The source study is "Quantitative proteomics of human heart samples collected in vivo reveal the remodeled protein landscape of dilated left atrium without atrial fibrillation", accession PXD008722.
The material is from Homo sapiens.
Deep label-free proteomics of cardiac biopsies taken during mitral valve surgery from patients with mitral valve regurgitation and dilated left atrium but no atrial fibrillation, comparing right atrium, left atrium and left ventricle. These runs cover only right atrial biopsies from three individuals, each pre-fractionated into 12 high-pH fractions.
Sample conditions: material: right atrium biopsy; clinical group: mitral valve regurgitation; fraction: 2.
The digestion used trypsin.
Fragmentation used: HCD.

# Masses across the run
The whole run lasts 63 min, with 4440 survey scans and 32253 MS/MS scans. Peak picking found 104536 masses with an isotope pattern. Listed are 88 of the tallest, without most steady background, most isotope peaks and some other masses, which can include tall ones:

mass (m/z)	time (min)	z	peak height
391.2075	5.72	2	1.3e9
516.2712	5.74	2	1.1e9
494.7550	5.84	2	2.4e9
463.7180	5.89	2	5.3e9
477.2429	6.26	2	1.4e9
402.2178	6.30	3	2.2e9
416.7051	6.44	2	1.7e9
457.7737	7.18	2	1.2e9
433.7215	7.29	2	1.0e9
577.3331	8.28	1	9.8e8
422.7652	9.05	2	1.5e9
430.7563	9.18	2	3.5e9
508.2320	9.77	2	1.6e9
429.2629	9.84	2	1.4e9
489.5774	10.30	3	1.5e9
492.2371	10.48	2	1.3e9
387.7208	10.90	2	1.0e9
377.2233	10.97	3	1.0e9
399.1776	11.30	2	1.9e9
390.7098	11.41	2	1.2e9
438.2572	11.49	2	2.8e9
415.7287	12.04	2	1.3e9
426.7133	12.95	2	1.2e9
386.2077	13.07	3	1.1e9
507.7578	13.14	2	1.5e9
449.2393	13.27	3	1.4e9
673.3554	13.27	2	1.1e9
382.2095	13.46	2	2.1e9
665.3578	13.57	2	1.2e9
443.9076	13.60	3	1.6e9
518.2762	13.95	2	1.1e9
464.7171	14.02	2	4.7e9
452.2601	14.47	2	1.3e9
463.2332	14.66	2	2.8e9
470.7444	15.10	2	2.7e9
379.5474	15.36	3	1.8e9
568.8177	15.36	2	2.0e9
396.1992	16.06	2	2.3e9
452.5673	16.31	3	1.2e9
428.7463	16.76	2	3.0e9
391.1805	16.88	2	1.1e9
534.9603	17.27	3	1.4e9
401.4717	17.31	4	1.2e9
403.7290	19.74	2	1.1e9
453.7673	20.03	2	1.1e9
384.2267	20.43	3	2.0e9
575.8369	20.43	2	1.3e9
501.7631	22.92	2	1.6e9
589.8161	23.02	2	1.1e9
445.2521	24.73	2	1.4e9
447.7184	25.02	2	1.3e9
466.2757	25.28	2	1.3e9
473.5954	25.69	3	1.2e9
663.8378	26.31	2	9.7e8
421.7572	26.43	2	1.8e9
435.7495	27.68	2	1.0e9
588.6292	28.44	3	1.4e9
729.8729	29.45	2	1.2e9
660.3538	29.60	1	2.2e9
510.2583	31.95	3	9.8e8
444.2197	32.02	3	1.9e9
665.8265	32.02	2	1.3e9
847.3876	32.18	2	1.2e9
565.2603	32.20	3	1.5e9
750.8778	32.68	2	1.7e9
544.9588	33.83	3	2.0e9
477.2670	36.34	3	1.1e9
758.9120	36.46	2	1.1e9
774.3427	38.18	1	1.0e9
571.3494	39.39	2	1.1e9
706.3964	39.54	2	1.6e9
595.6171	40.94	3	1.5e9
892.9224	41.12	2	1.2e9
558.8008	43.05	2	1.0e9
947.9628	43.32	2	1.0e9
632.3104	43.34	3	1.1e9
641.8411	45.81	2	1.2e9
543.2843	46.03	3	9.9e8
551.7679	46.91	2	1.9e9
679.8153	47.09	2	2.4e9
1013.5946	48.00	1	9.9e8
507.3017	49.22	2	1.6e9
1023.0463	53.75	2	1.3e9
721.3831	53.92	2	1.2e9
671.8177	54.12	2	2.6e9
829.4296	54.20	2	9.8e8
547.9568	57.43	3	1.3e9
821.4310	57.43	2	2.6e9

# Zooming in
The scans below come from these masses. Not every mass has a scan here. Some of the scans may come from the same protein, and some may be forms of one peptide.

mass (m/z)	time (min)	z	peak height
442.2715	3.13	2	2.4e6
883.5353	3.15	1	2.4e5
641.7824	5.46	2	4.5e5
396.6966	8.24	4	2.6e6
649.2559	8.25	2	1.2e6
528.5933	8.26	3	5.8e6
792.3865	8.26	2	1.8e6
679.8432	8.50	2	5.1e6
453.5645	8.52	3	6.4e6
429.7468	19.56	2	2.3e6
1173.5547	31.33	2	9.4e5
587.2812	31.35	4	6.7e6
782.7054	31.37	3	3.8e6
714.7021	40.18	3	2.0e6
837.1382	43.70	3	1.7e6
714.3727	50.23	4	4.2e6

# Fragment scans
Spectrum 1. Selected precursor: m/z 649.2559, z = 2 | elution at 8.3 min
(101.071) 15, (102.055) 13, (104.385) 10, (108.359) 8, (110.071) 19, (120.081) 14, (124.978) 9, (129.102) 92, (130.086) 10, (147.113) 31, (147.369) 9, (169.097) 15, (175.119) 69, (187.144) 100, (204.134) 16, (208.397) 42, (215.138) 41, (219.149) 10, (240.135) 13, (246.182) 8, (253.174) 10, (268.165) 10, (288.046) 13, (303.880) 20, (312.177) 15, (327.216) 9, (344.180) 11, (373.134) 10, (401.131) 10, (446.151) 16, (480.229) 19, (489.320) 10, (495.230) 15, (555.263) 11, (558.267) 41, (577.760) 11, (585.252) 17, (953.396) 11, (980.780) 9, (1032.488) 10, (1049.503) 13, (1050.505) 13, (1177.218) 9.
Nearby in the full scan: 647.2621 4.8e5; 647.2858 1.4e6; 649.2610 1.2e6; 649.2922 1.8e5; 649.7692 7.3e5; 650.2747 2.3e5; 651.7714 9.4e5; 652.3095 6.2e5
Proposed sequence: unassigned

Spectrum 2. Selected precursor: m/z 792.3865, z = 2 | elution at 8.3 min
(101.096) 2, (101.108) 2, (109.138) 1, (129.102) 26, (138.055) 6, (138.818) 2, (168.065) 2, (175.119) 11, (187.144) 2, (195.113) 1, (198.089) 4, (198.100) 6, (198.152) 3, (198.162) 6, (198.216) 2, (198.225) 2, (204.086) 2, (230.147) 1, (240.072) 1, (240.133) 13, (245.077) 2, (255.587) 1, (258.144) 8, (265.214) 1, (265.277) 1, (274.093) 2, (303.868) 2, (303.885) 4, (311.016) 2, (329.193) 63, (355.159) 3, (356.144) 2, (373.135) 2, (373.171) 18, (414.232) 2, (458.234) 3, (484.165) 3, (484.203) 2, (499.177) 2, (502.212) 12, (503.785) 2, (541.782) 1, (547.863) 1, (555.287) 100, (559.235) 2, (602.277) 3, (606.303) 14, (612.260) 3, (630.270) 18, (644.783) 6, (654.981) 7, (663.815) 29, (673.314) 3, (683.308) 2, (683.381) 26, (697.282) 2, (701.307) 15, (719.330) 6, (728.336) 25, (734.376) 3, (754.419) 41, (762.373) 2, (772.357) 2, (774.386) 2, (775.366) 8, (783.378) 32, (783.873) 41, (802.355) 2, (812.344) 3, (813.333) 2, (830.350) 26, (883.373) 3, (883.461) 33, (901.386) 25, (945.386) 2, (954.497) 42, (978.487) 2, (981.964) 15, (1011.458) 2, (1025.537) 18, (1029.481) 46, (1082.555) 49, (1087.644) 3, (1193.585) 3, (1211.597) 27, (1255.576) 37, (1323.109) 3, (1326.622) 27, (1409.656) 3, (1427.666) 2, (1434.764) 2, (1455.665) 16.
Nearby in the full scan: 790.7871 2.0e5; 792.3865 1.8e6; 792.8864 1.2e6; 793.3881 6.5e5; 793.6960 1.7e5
Proposed sequence: KEDEGAAEAKPEPGR - 0.99
Source protein: Serine/threonine-protein kinase WNK2 (WNK2, Q9Y3S1)
Peak annotations:
101.108,a1
175.119,y1
230.147,a2
240.133,b2-H2O
245.077,int. ED
258.144,b2
329.193,y3
355.159,b3-H2O
356.144,b3-NH3
373.135,int. DEGA
373.171,b3
458.234,y4
484.203,b4-H2O
502.212,b4
541.782,y11^2
555.287,y5
559.235,b5
602.277,a6
606.303,y12^2
612.260,b6-H2O
630.270,b6
663.815,y13^2
673.314,a7
683.381,y6
701.307,b7
719.330,y14-H2O^2
728.336,y14^2
754.419,y7
783.378,precursor-H2O^2
783.873,precursor-NH3^2
802.355,a8
812.344,b8-H2O
830.350,b8
883.373,b9-H2O
883.461,y8
901.386,b9
954.497,y9
1025.537,y10
1029.481,b10
1082.555,y11
1193.585,y12-H2O
1211.597,y12
1255.576,b12
1326.622,y13
1409.656,b14
1455.665,y14

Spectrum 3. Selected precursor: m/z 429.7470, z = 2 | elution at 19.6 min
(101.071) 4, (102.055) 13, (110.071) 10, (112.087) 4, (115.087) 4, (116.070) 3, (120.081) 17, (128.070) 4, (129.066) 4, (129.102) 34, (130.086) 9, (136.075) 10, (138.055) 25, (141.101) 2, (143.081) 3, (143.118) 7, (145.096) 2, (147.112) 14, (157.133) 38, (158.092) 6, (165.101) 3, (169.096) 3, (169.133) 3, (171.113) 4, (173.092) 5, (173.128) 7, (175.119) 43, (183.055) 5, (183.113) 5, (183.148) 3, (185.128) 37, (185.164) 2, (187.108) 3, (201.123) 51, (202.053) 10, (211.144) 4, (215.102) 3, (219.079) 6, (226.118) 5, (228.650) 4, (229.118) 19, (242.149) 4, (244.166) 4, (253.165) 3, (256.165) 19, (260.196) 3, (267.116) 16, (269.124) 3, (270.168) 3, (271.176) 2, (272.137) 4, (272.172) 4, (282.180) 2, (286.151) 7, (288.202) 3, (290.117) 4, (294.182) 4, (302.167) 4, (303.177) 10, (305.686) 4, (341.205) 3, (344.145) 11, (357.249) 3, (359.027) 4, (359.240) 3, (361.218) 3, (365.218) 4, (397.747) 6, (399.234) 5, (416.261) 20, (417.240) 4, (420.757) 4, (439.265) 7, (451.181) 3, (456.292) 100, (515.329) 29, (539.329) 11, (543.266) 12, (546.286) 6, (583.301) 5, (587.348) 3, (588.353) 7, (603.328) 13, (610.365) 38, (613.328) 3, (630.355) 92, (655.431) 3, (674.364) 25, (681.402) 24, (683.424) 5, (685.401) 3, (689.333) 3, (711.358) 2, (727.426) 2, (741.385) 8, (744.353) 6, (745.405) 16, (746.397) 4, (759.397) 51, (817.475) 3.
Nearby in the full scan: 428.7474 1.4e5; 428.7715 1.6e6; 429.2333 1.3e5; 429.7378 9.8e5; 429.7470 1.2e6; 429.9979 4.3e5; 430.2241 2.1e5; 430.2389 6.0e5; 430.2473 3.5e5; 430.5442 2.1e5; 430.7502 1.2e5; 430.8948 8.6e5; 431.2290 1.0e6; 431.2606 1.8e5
Proposed sequence: LAAM[Oxidation]PALR - 0.99
Source protein: Leucine-rich repeat-containing protein 20 (LRRC20, Q8TCA0)
Peak annotations:
112.087,imm R-NH3
157.133,a2
158.092,y1-NH3
175.119,y1
185.128,b2
228.650,y4^2
256.165,b3
270.168,y5-CH4SO^2
271.176,y2-NH3
282.180,int. PAL
288.202,y2
290.117,int. AAM[Oxidation]
302.167,y5^2
359.240,y3
397.747,precursor-CH4SO^2
439.265,y4-NH3
456.292,y4
539.329,y5-CH4SO
603.328,y5
610.365,y6-CH4SO
674.364,y6
681.402,y7-CH4SO
745.405,y7

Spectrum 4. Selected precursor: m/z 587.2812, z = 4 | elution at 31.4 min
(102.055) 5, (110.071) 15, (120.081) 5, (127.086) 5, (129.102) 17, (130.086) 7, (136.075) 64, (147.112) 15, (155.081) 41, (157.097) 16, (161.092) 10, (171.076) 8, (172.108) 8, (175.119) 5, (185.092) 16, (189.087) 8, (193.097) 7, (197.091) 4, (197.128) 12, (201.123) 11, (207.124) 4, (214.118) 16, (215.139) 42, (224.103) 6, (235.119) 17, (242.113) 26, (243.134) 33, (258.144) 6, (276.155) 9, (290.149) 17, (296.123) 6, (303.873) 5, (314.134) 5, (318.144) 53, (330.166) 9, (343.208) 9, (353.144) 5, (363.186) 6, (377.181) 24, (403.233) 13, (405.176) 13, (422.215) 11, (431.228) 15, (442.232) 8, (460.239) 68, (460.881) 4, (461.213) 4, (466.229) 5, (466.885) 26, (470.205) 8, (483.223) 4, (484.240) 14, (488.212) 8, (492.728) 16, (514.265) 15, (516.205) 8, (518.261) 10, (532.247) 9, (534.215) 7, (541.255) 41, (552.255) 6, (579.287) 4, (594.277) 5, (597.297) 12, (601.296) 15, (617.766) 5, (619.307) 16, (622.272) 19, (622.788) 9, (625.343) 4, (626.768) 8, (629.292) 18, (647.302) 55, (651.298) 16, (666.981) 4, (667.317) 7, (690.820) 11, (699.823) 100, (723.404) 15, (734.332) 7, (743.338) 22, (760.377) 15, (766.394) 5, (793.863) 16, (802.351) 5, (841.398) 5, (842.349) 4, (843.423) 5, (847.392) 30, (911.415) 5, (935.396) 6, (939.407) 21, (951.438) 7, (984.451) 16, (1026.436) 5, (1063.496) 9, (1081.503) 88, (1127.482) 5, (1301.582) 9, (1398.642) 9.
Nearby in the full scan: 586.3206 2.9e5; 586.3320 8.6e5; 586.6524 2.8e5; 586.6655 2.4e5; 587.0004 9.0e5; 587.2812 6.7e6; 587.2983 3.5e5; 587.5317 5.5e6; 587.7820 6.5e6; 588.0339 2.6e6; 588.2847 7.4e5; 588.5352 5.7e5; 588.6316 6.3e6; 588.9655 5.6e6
Proposed sequence: IESPGYLTSPGYPHSYHPSEK - 0.99
Source protein: Neuropilin-1 (NRP1, O14786)
Peak annotations:
102.055,imm E
110.071,imm H
127.086,int. PG-CO
129.102,y1-H2O
130.086,y1-NH3
136.075,imm Y
147.112,y1
155.081,int. PG
157.097,int. SP-CO
161.092,int. TS-CO
171.076,int. TS-H2O
185.092,int. SP
189.087,int. TS
207.124,int. PH-CO
215.139,a2
224.103,int. SPG-H2O
235.119,int. PH
242.113,int. SPG
243.134,b2
258.144,y2-H2O
276.155,y2
290.149,y5-H2O^2
296.123,int. ESP-H2O
314.134,int. ESP
318.144,int. PGY
330.166,b3
363.186,y3
405.176,int. SPGY
431.228,int. PGYL
442.232,y4-H2O
460.239,y4
466.229,b5-H2O
466.885,y12^3
484.240,b5
492.728,y8^2
532.247,y9-H2O^2
541.255,y9^2
552.255,int. PGYPH
579.287,y5-H2O
597.297,y5
619.307,a6
622.272,int. PHSYH
622.788,y10^2
629.292,b6-H2O
647.302,b6
651.298,y11^2
690.820,y12-H2O^2
699.823,y12^2
734.332,y13-H2O^2
743.338,y13^2
760.377,b7
841.398,y15-H2O^2
843.423,b8-H2O
847.392,y7
951.438,y17-H2O^2
984.451,y8
1063.496,y9-H2O
1081.503,y9
1301.582,y11
1398.642,y12

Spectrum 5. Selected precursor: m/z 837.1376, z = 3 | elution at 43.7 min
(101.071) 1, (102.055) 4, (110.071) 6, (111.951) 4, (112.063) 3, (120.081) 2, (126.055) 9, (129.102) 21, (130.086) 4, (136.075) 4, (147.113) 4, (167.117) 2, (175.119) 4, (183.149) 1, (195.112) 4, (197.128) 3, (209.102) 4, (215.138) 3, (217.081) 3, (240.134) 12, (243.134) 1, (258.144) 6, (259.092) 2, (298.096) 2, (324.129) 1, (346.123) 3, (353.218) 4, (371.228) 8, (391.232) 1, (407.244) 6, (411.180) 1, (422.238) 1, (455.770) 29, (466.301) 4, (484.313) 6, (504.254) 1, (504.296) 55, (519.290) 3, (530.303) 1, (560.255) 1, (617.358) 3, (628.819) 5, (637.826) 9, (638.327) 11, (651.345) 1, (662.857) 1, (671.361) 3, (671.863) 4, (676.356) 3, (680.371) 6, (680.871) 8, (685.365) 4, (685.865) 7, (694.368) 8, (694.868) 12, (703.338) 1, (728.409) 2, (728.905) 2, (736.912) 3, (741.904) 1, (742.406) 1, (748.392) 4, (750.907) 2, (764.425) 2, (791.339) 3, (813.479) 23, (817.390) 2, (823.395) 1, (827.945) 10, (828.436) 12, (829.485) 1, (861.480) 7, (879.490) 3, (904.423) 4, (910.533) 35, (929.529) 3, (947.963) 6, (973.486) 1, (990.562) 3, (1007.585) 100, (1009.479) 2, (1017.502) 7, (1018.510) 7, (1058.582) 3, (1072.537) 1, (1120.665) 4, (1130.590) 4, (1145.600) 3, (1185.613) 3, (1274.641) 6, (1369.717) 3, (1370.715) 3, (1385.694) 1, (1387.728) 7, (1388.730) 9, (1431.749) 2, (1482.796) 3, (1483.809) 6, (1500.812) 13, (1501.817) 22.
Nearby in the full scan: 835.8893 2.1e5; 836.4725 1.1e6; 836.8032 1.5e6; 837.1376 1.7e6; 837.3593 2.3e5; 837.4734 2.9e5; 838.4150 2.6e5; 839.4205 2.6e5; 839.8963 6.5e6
Proposed sequence: EKLLSKETSEELLPPPVQTQIK picked at isotope +2 - 0.99
Source protein: NADH dehydrogenase [ubiquinone] 1 alpha subcomplex assembly factor 2 (NDUFAF2, Q8N183)
Peak annotations:
101.071,imm Q
102.055,a1
129.102,y1-H2O
130.086,y1-NH3
147.113,y1
167.117,int. PP-CO
195.112,int. PP
197.128,int. PV
215.138,int. EL-CO
217.081,int. SE
240.134,b2-H2O
243.134,int. EL
258.144,b2
259.092,int. EE
346.123,int. SEE
353.218,b3-H2O
371.228,b3
391.232,int. PPPV
407.244,y7^2
422.238,int. PPVQ
455.770,y8^2
466.301,b4-H2O
484.313,b4
504.296,y9^2
519.290,int. PPPVQ
617.358,y5
628.819,b11-H2O^2
637.826,b11^2
638.327,b11^2 13C
651.345,int. PPVQTQ
685.365,b12-H2O^2
685.865,b12-H2O^2 13C
694.368,b12^2
694.868,b12^2 13C
741.904,b13-H2O^2
742.406,b13-H2O^2 13C
750.907,b13^2
813.479,y7
910.533,y8
929.529,b8
990.562,y9-NH3
1007.585,y9
1120.665,y10
1145.600,b10
1274.641,b11
1369.717,b12-H2O
1370.715,b12-H2O 13C
1387.728,b12
1388.730,b12 13C
1482.796,b13-H2O
1483.809,b13-H2O 13C
1500.812,b13
1501.817,b13 13C

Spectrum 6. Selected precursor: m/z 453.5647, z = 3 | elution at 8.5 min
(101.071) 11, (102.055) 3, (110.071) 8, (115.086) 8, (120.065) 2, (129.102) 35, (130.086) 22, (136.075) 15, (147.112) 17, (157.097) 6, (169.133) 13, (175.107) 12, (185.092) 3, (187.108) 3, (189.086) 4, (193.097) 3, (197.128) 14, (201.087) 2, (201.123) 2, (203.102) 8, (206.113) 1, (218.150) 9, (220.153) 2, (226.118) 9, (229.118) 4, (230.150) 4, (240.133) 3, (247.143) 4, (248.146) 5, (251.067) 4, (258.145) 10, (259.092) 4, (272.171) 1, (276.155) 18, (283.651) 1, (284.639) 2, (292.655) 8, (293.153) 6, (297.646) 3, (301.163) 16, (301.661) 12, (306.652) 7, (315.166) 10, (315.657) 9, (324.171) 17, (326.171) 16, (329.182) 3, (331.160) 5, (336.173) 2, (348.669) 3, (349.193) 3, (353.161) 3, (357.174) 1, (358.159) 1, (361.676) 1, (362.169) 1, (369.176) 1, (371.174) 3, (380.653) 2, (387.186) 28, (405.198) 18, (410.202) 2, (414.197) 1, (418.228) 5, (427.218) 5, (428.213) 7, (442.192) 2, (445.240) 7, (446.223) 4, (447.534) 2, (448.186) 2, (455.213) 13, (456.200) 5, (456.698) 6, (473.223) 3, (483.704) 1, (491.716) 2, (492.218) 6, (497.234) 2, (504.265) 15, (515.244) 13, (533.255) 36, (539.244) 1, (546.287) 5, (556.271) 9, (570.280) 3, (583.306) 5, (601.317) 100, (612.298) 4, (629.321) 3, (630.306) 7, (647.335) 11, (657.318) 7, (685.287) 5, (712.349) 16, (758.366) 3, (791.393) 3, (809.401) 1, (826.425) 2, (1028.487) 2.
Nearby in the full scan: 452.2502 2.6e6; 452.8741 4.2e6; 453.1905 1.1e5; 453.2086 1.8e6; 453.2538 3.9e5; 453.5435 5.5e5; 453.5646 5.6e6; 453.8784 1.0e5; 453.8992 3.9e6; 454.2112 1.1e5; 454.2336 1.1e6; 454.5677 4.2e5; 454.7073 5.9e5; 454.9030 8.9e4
Proposed sequence: TTKDSPQPVEEK - 0.99
Source protein: Ubiquinol-cytochrome c reductase complex assembly factor 1 (UQCC1, Q9NVA1)
Peak annotations:
101.071,imm Q
102.055,imm E
129.102,y1-H2O
130.086,y1-NH3
147.112,y1
157.097,b3-H2O^2
169.133,int. PV-CO
175.107,a2
185.092,b2-H2O
197.128,int. PV
201.123,int. VE-CO
203.102,b2
226.118,int. PQ
229.118,int. VE
230.150,int. TK
258.145,y2-H2O
259.092,int. EE
276.155,y2
301.163,y5^2
306.652,b6-H2O^2
315.657,b6^2
326.171,int. PVE
331.160,int. KDS
358.159,int. VEE
371.174,b7-NH3^2
387.186,y3-H2O
405.198,y3
410.202,int. SPQP
418.228,a4
428.213,b8^2
446.223,b4
455.213,int. PVEE
504.265,y4
515.244,b5-H2O
533.255,b5
570.280,y10-NH3^2
583.306,y5-H2O
601.317,y5
612.298,b6-H2O
629.321,y11^2
630.306,b6
712.349,y6-NH3
758.366,b7
809.401,y7-NH3
826.425,y7
1028.487,y9

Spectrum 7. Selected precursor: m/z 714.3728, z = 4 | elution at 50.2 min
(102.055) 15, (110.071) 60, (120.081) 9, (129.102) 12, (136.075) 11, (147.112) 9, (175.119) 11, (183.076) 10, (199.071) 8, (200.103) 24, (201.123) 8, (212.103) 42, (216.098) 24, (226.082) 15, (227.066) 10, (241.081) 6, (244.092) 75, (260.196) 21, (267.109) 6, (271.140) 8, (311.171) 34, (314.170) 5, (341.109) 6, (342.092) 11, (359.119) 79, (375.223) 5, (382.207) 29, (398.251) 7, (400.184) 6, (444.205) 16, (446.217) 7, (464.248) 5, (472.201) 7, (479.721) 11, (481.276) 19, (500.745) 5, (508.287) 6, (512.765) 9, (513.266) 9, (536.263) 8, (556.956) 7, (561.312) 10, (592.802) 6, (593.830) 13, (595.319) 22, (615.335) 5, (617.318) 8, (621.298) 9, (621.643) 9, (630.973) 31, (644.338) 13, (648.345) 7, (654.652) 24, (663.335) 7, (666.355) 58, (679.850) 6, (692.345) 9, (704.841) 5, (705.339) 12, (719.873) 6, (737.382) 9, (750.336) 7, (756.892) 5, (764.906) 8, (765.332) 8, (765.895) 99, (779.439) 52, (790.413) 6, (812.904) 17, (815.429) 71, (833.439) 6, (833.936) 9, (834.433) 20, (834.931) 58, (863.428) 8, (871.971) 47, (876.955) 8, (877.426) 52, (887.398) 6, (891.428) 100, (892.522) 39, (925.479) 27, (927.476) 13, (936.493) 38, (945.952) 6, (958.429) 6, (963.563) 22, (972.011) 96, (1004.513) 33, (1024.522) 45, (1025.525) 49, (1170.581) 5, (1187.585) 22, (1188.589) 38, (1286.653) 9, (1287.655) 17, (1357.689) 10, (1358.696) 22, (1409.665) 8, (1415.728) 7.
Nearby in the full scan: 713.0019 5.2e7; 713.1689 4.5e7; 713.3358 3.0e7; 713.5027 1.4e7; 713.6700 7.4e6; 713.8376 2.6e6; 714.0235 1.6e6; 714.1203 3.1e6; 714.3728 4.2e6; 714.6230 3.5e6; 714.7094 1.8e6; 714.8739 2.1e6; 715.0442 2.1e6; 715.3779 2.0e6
Proposed sequence: RLQYSQDIPSHLADEHALIASYVAR picked at isotope +1 - 0.99
Source protein: Dystrobrevin beta (DTNB, O60941)
Peak annotations:
102.055,imm E
110.071,imm H
136.075,imm Y
175.119,y1
398.251,b3
444.205,int. SQDI
446.217,b7^2
508.287,y4
561.312,b4
595.319,y5
615.335,y11^2
617.318,y17^3
621.298,int. PSHLAD
630.973,b16^3
648.345,b5
654.652,b17^3
663.335,b11^2
666.355,y6
692.345,b18^3
719.873,b12^2
764.906,y14^2
779.439,y7
812.904,b14^2
833.439,y15^2
833.936,y15^2 13C
863.428,a7
876.955,y16^2
877.426,b15^2
891.428,b7
892.522,y8
925.479,y17^2
945.952,b16^2
963.563,y9
1004.513,b8
1170.581,b10-H2O
1188.589,b10
1415.728,y13

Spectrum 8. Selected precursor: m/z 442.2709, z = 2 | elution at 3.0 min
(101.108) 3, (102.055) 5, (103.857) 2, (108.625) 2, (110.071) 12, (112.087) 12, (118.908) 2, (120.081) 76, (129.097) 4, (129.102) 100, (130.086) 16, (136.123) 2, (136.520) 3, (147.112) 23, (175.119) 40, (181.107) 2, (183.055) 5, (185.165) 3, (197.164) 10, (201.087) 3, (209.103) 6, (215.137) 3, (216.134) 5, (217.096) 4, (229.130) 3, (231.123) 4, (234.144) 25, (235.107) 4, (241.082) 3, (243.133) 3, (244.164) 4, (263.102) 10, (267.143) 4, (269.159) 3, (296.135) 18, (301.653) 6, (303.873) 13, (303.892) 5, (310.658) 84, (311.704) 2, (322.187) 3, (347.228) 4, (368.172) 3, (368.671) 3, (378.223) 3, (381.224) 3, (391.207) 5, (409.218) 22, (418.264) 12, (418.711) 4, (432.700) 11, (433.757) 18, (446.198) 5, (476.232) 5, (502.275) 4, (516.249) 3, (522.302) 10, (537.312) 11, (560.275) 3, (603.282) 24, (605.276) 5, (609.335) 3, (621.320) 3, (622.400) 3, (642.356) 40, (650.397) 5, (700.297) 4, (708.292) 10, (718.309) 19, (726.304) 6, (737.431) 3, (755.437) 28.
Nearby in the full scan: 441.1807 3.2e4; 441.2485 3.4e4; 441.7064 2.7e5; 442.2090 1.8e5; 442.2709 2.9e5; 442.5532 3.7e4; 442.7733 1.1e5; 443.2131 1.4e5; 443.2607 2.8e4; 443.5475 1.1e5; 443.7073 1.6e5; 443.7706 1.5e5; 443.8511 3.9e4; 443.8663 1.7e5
Proposed sequence: KLSHAISK - 0.99
Source protein: Dystrobrevin beta (DTNB, O60941)
Peak annotations:
101.108,a1
110.071,imm H
129.102,y1-H2O
130.086,y1-NH3
147.112,y1
216.134,y2-H2O
234.144,y2
269.159,b5^2
296.135,int. SHA
322.187,int. HAI
347.228,y3
378.223,y7^2
409.218,int. LSHA
418.264,y4
433.757,precursor-NH3^2
537.312,b5
622.400,a6
642.356,y6
650.397,b6
737.431,b7
755.437,y7

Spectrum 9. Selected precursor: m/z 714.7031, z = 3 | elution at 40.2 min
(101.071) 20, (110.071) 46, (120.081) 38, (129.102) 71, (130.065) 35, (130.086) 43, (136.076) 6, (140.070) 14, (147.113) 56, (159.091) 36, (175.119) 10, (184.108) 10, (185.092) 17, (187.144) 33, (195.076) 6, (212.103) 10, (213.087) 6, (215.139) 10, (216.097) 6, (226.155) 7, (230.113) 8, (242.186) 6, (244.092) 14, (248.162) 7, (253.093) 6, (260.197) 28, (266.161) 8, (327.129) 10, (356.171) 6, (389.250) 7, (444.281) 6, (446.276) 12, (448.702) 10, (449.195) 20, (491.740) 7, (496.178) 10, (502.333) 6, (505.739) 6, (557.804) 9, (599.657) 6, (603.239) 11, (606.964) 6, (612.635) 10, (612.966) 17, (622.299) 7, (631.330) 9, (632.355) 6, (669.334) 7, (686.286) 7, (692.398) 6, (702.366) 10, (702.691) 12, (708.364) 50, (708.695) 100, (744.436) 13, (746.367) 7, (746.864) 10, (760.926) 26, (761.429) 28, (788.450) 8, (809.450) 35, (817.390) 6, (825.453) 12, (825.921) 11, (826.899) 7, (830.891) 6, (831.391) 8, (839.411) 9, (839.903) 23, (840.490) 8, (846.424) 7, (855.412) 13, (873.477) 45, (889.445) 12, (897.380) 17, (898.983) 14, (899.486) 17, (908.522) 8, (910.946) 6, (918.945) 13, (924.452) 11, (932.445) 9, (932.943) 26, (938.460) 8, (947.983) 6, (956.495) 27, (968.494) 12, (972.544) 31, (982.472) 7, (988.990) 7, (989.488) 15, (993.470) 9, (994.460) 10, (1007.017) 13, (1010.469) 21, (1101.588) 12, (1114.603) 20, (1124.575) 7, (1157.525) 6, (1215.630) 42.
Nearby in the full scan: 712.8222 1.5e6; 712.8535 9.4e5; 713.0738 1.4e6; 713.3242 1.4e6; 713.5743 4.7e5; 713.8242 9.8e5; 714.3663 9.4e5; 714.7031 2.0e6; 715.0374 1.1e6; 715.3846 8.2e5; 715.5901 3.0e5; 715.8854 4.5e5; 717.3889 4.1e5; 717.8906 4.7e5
Proposed sequence: QTDFEHRIPKEQWWLK picked at isotope +1 - 0.99
Source protein: ATP-dependent 6-phosphofructokinase, muscle type (PFKM, P08237) (or a close relative)
Peak annotations:
101.071,a1
110.071,imm H
120.081,imm F
129.102,y1-H2O
130.086,y1-NH3
147.113,y1
159.091,imm W
212.103,b2-H2O
213.087,b2-NH3
226.155,int. PK
230.113,b2
242.186,y2-H2O
260.197,y2
327.129,b3-H2O
446.276,y3
448.702,b7-H2O^2
449.195,b7-NH3^2
505.739,b8-NH3^2
557.804,y8^2
599.657,y13^3
603.239,b5-H2O
632.355,y4
669.334,int. PKEQW
692.398,y10^2
708.364,precursor-H2O^3
708.695,precursor-NH3^3
746.367,b12-H2O^2
746.864,b12-NH3^2
760.926,y11^2
761.429,y11^2 13C
825.453,y12^2
839.411,b13-H2O^2
839.903,b13-NH3^2
855.412,int. PKEQWW
897.380,b7-NH3
898.983,y13^2
899.486,y13^2 13C
932.445,b14-H2O^2
932.943,b14-NH3^2
947.983,y14-NH3^2
956.495,y14^2
988.990,b15-H2O^2
989.488,b15-NH3^2
1007.017,y15^2
1010.469,b8-NH3
1114.603,y8

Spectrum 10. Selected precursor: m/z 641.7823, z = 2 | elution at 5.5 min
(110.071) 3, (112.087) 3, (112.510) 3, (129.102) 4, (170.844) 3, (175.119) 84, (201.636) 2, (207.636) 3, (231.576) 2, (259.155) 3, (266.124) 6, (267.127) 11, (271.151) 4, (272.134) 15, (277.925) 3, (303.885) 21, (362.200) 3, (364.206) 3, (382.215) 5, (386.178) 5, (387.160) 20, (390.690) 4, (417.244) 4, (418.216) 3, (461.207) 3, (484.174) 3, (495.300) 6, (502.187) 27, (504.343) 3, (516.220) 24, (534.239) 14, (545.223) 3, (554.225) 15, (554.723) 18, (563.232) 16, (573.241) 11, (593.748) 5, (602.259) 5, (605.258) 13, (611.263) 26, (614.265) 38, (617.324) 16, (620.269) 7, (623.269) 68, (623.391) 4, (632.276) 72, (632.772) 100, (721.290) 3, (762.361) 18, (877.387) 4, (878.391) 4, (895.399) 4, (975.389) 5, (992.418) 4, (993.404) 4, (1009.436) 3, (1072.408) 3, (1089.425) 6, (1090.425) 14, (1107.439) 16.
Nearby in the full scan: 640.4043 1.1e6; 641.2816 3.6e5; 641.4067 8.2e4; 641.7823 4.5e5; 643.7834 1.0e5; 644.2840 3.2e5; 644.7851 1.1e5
Proposed sequence: RDDDYRGGGDR picked at isotope +1 - 0.99
Source protein: Eukaryotic translation initiation factor 4B (EIF4B, P23588)
Peak annotations:
112.087,imm R-NH3
175.119,y1
271.151,int. RGG
272.134,b2
386.178,y4-H2O
387.160,b3
390.690,y7^2
461.207,y5
484.174,b4-H2O
502.187,b4
545.223,b10-H2O^2
554.225,b10^2
554.723,y10-NH3^2
563.232,y10^2
632.276,precursor-H2O^2
632.772,precursor-NH3^2
762.361,y7-H2O
877.387,y8-H2O
878.391,y8-H2O 13C
895.399,y8
975.389,b9-NH3
992.418,b9
993.404,y9-NH3
1089.425,b10-H2O
1090.425,b10-NH3
1107.439,b10

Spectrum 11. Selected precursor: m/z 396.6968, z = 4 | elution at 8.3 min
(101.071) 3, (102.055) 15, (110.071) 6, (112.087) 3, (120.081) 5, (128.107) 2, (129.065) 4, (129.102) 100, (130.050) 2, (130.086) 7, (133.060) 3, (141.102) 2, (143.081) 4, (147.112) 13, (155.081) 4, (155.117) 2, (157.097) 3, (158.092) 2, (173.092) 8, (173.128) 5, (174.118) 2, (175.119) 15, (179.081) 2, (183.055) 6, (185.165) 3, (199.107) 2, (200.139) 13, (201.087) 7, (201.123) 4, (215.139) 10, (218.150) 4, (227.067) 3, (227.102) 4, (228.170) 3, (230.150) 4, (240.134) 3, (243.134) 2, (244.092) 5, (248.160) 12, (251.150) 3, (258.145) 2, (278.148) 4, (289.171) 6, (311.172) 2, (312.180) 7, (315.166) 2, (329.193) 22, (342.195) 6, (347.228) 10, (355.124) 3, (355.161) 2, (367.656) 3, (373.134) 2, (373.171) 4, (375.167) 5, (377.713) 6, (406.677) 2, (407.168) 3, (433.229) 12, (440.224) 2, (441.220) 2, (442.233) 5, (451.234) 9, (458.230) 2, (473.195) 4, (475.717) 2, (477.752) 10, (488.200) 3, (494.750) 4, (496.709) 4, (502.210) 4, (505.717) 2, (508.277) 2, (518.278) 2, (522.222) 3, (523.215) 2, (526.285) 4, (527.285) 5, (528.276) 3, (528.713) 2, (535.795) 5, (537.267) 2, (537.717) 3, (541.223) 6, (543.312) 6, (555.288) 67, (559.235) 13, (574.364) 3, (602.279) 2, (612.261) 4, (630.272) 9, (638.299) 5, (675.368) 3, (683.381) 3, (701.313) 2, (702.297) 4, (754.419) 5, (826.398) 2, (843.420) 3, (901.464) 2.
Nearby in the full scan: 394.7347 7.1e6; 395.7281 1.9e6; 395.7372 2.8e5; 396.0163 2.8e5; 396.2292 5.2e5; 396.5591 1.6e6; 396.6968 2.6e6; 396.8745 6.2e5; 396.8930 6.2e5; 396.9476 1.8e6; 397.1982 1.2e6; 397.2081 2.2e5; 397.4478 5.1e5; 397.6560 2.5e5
The same neutral mass as scan 2, in a different charge state and at about the same time. Recurring here: that scan's b5, b6, b7, y1, y3, y5, y6 and y7.
Proposed sequence: KEDEGAAEAKPEPGR - 0.99
Source protein: Serine/threonine-protein kinase WNK2 (WNK2, Q9Y3S1)
Peak annotations:
102.055,imm E
112.087,imm R-NH3
158.092,y1-NH3
175.119,y1
230.150,a2
240.134,b2-H2O
258.145,b2
278.148,y5^2
329.193,y3
342.195,y6^2
355.161,b3-H2O
373.134,int. DEGA
373.171,b3
377.713,y7^2
406.677,b8-H2O^2
407.168,b8-NH3^2
433.229,y8-H2O^2
440.224,y4-H2O
442.233,y8^2
477.752,y9^2
502.210,b4
541.223,b5-H2O
555.288,y5
559.235,b5
602.279,a6
612.261,b6-H2O
630.272,b6
683.381,y6
701.313,b7
754.419,y7

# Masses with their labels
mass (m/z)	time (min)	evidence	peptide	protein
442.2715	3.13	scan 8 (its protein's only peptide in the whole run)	KLSHAISK	DTNB (rests on one peptide)
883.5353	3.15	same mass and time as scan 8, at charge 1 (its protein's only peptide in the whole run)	KLSHAISK	DTNB (rests on one peptide)
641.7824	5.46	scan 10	RDDDYRGGGDR picked at isotope +1	EIF4B
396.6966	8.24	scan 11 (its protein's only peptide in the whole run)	KEDEGAAEAKPEPGR	WNK2 (rests on one peptide)
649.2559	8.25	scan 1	no label	-
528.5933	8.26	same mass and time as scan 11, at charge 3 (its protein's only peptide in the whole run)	KEDEGAAEAKPEPGR	WNK2 (rests on one peptide)
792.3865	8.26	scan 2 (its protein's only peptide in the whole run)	KEDEGAAEAKPEPGR	WNK2 (rests on one peptide)
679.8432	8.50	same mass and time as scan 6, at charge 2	TTKDSPQPVEEK	UQCC1
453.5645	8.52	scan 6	TTKDSPQPVEEK	UQCC1
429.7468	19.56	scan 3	LAAM[Oxidation]PALR	LRRC20
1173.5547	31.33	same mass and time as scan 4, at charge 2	IESPGYLTSPGYPHSYHPSEK	NRP1
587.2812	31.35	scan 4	IESPGYLTSPGYPHSYHPSEK	NRP1
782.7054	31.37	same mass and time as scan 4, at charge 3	IESPGYLTSPGYPHSYHPSEK	NRP1
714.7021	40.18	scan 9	QTDFEHRIPKEQWWLK picked at isotope +1	PFKM (or a close relative)
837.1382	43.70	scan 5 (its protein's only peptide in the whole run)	EKLLSKETSEELLPPPVQTQIK picked at isotope +2	NDUFAF2 (rests on one peptide)
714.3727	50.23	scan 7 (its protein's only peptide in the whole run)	RLQYSQDIPSHLADEHALIASYVAR picked at isotope +1	DTNB (rests on one peptide)

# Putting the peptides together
- Scans 7 and 8: 2 peptides of Dystrobrevin beta (DTNB, O60941). These scans cover residues 298-305 and 360-384 of its 627 residues.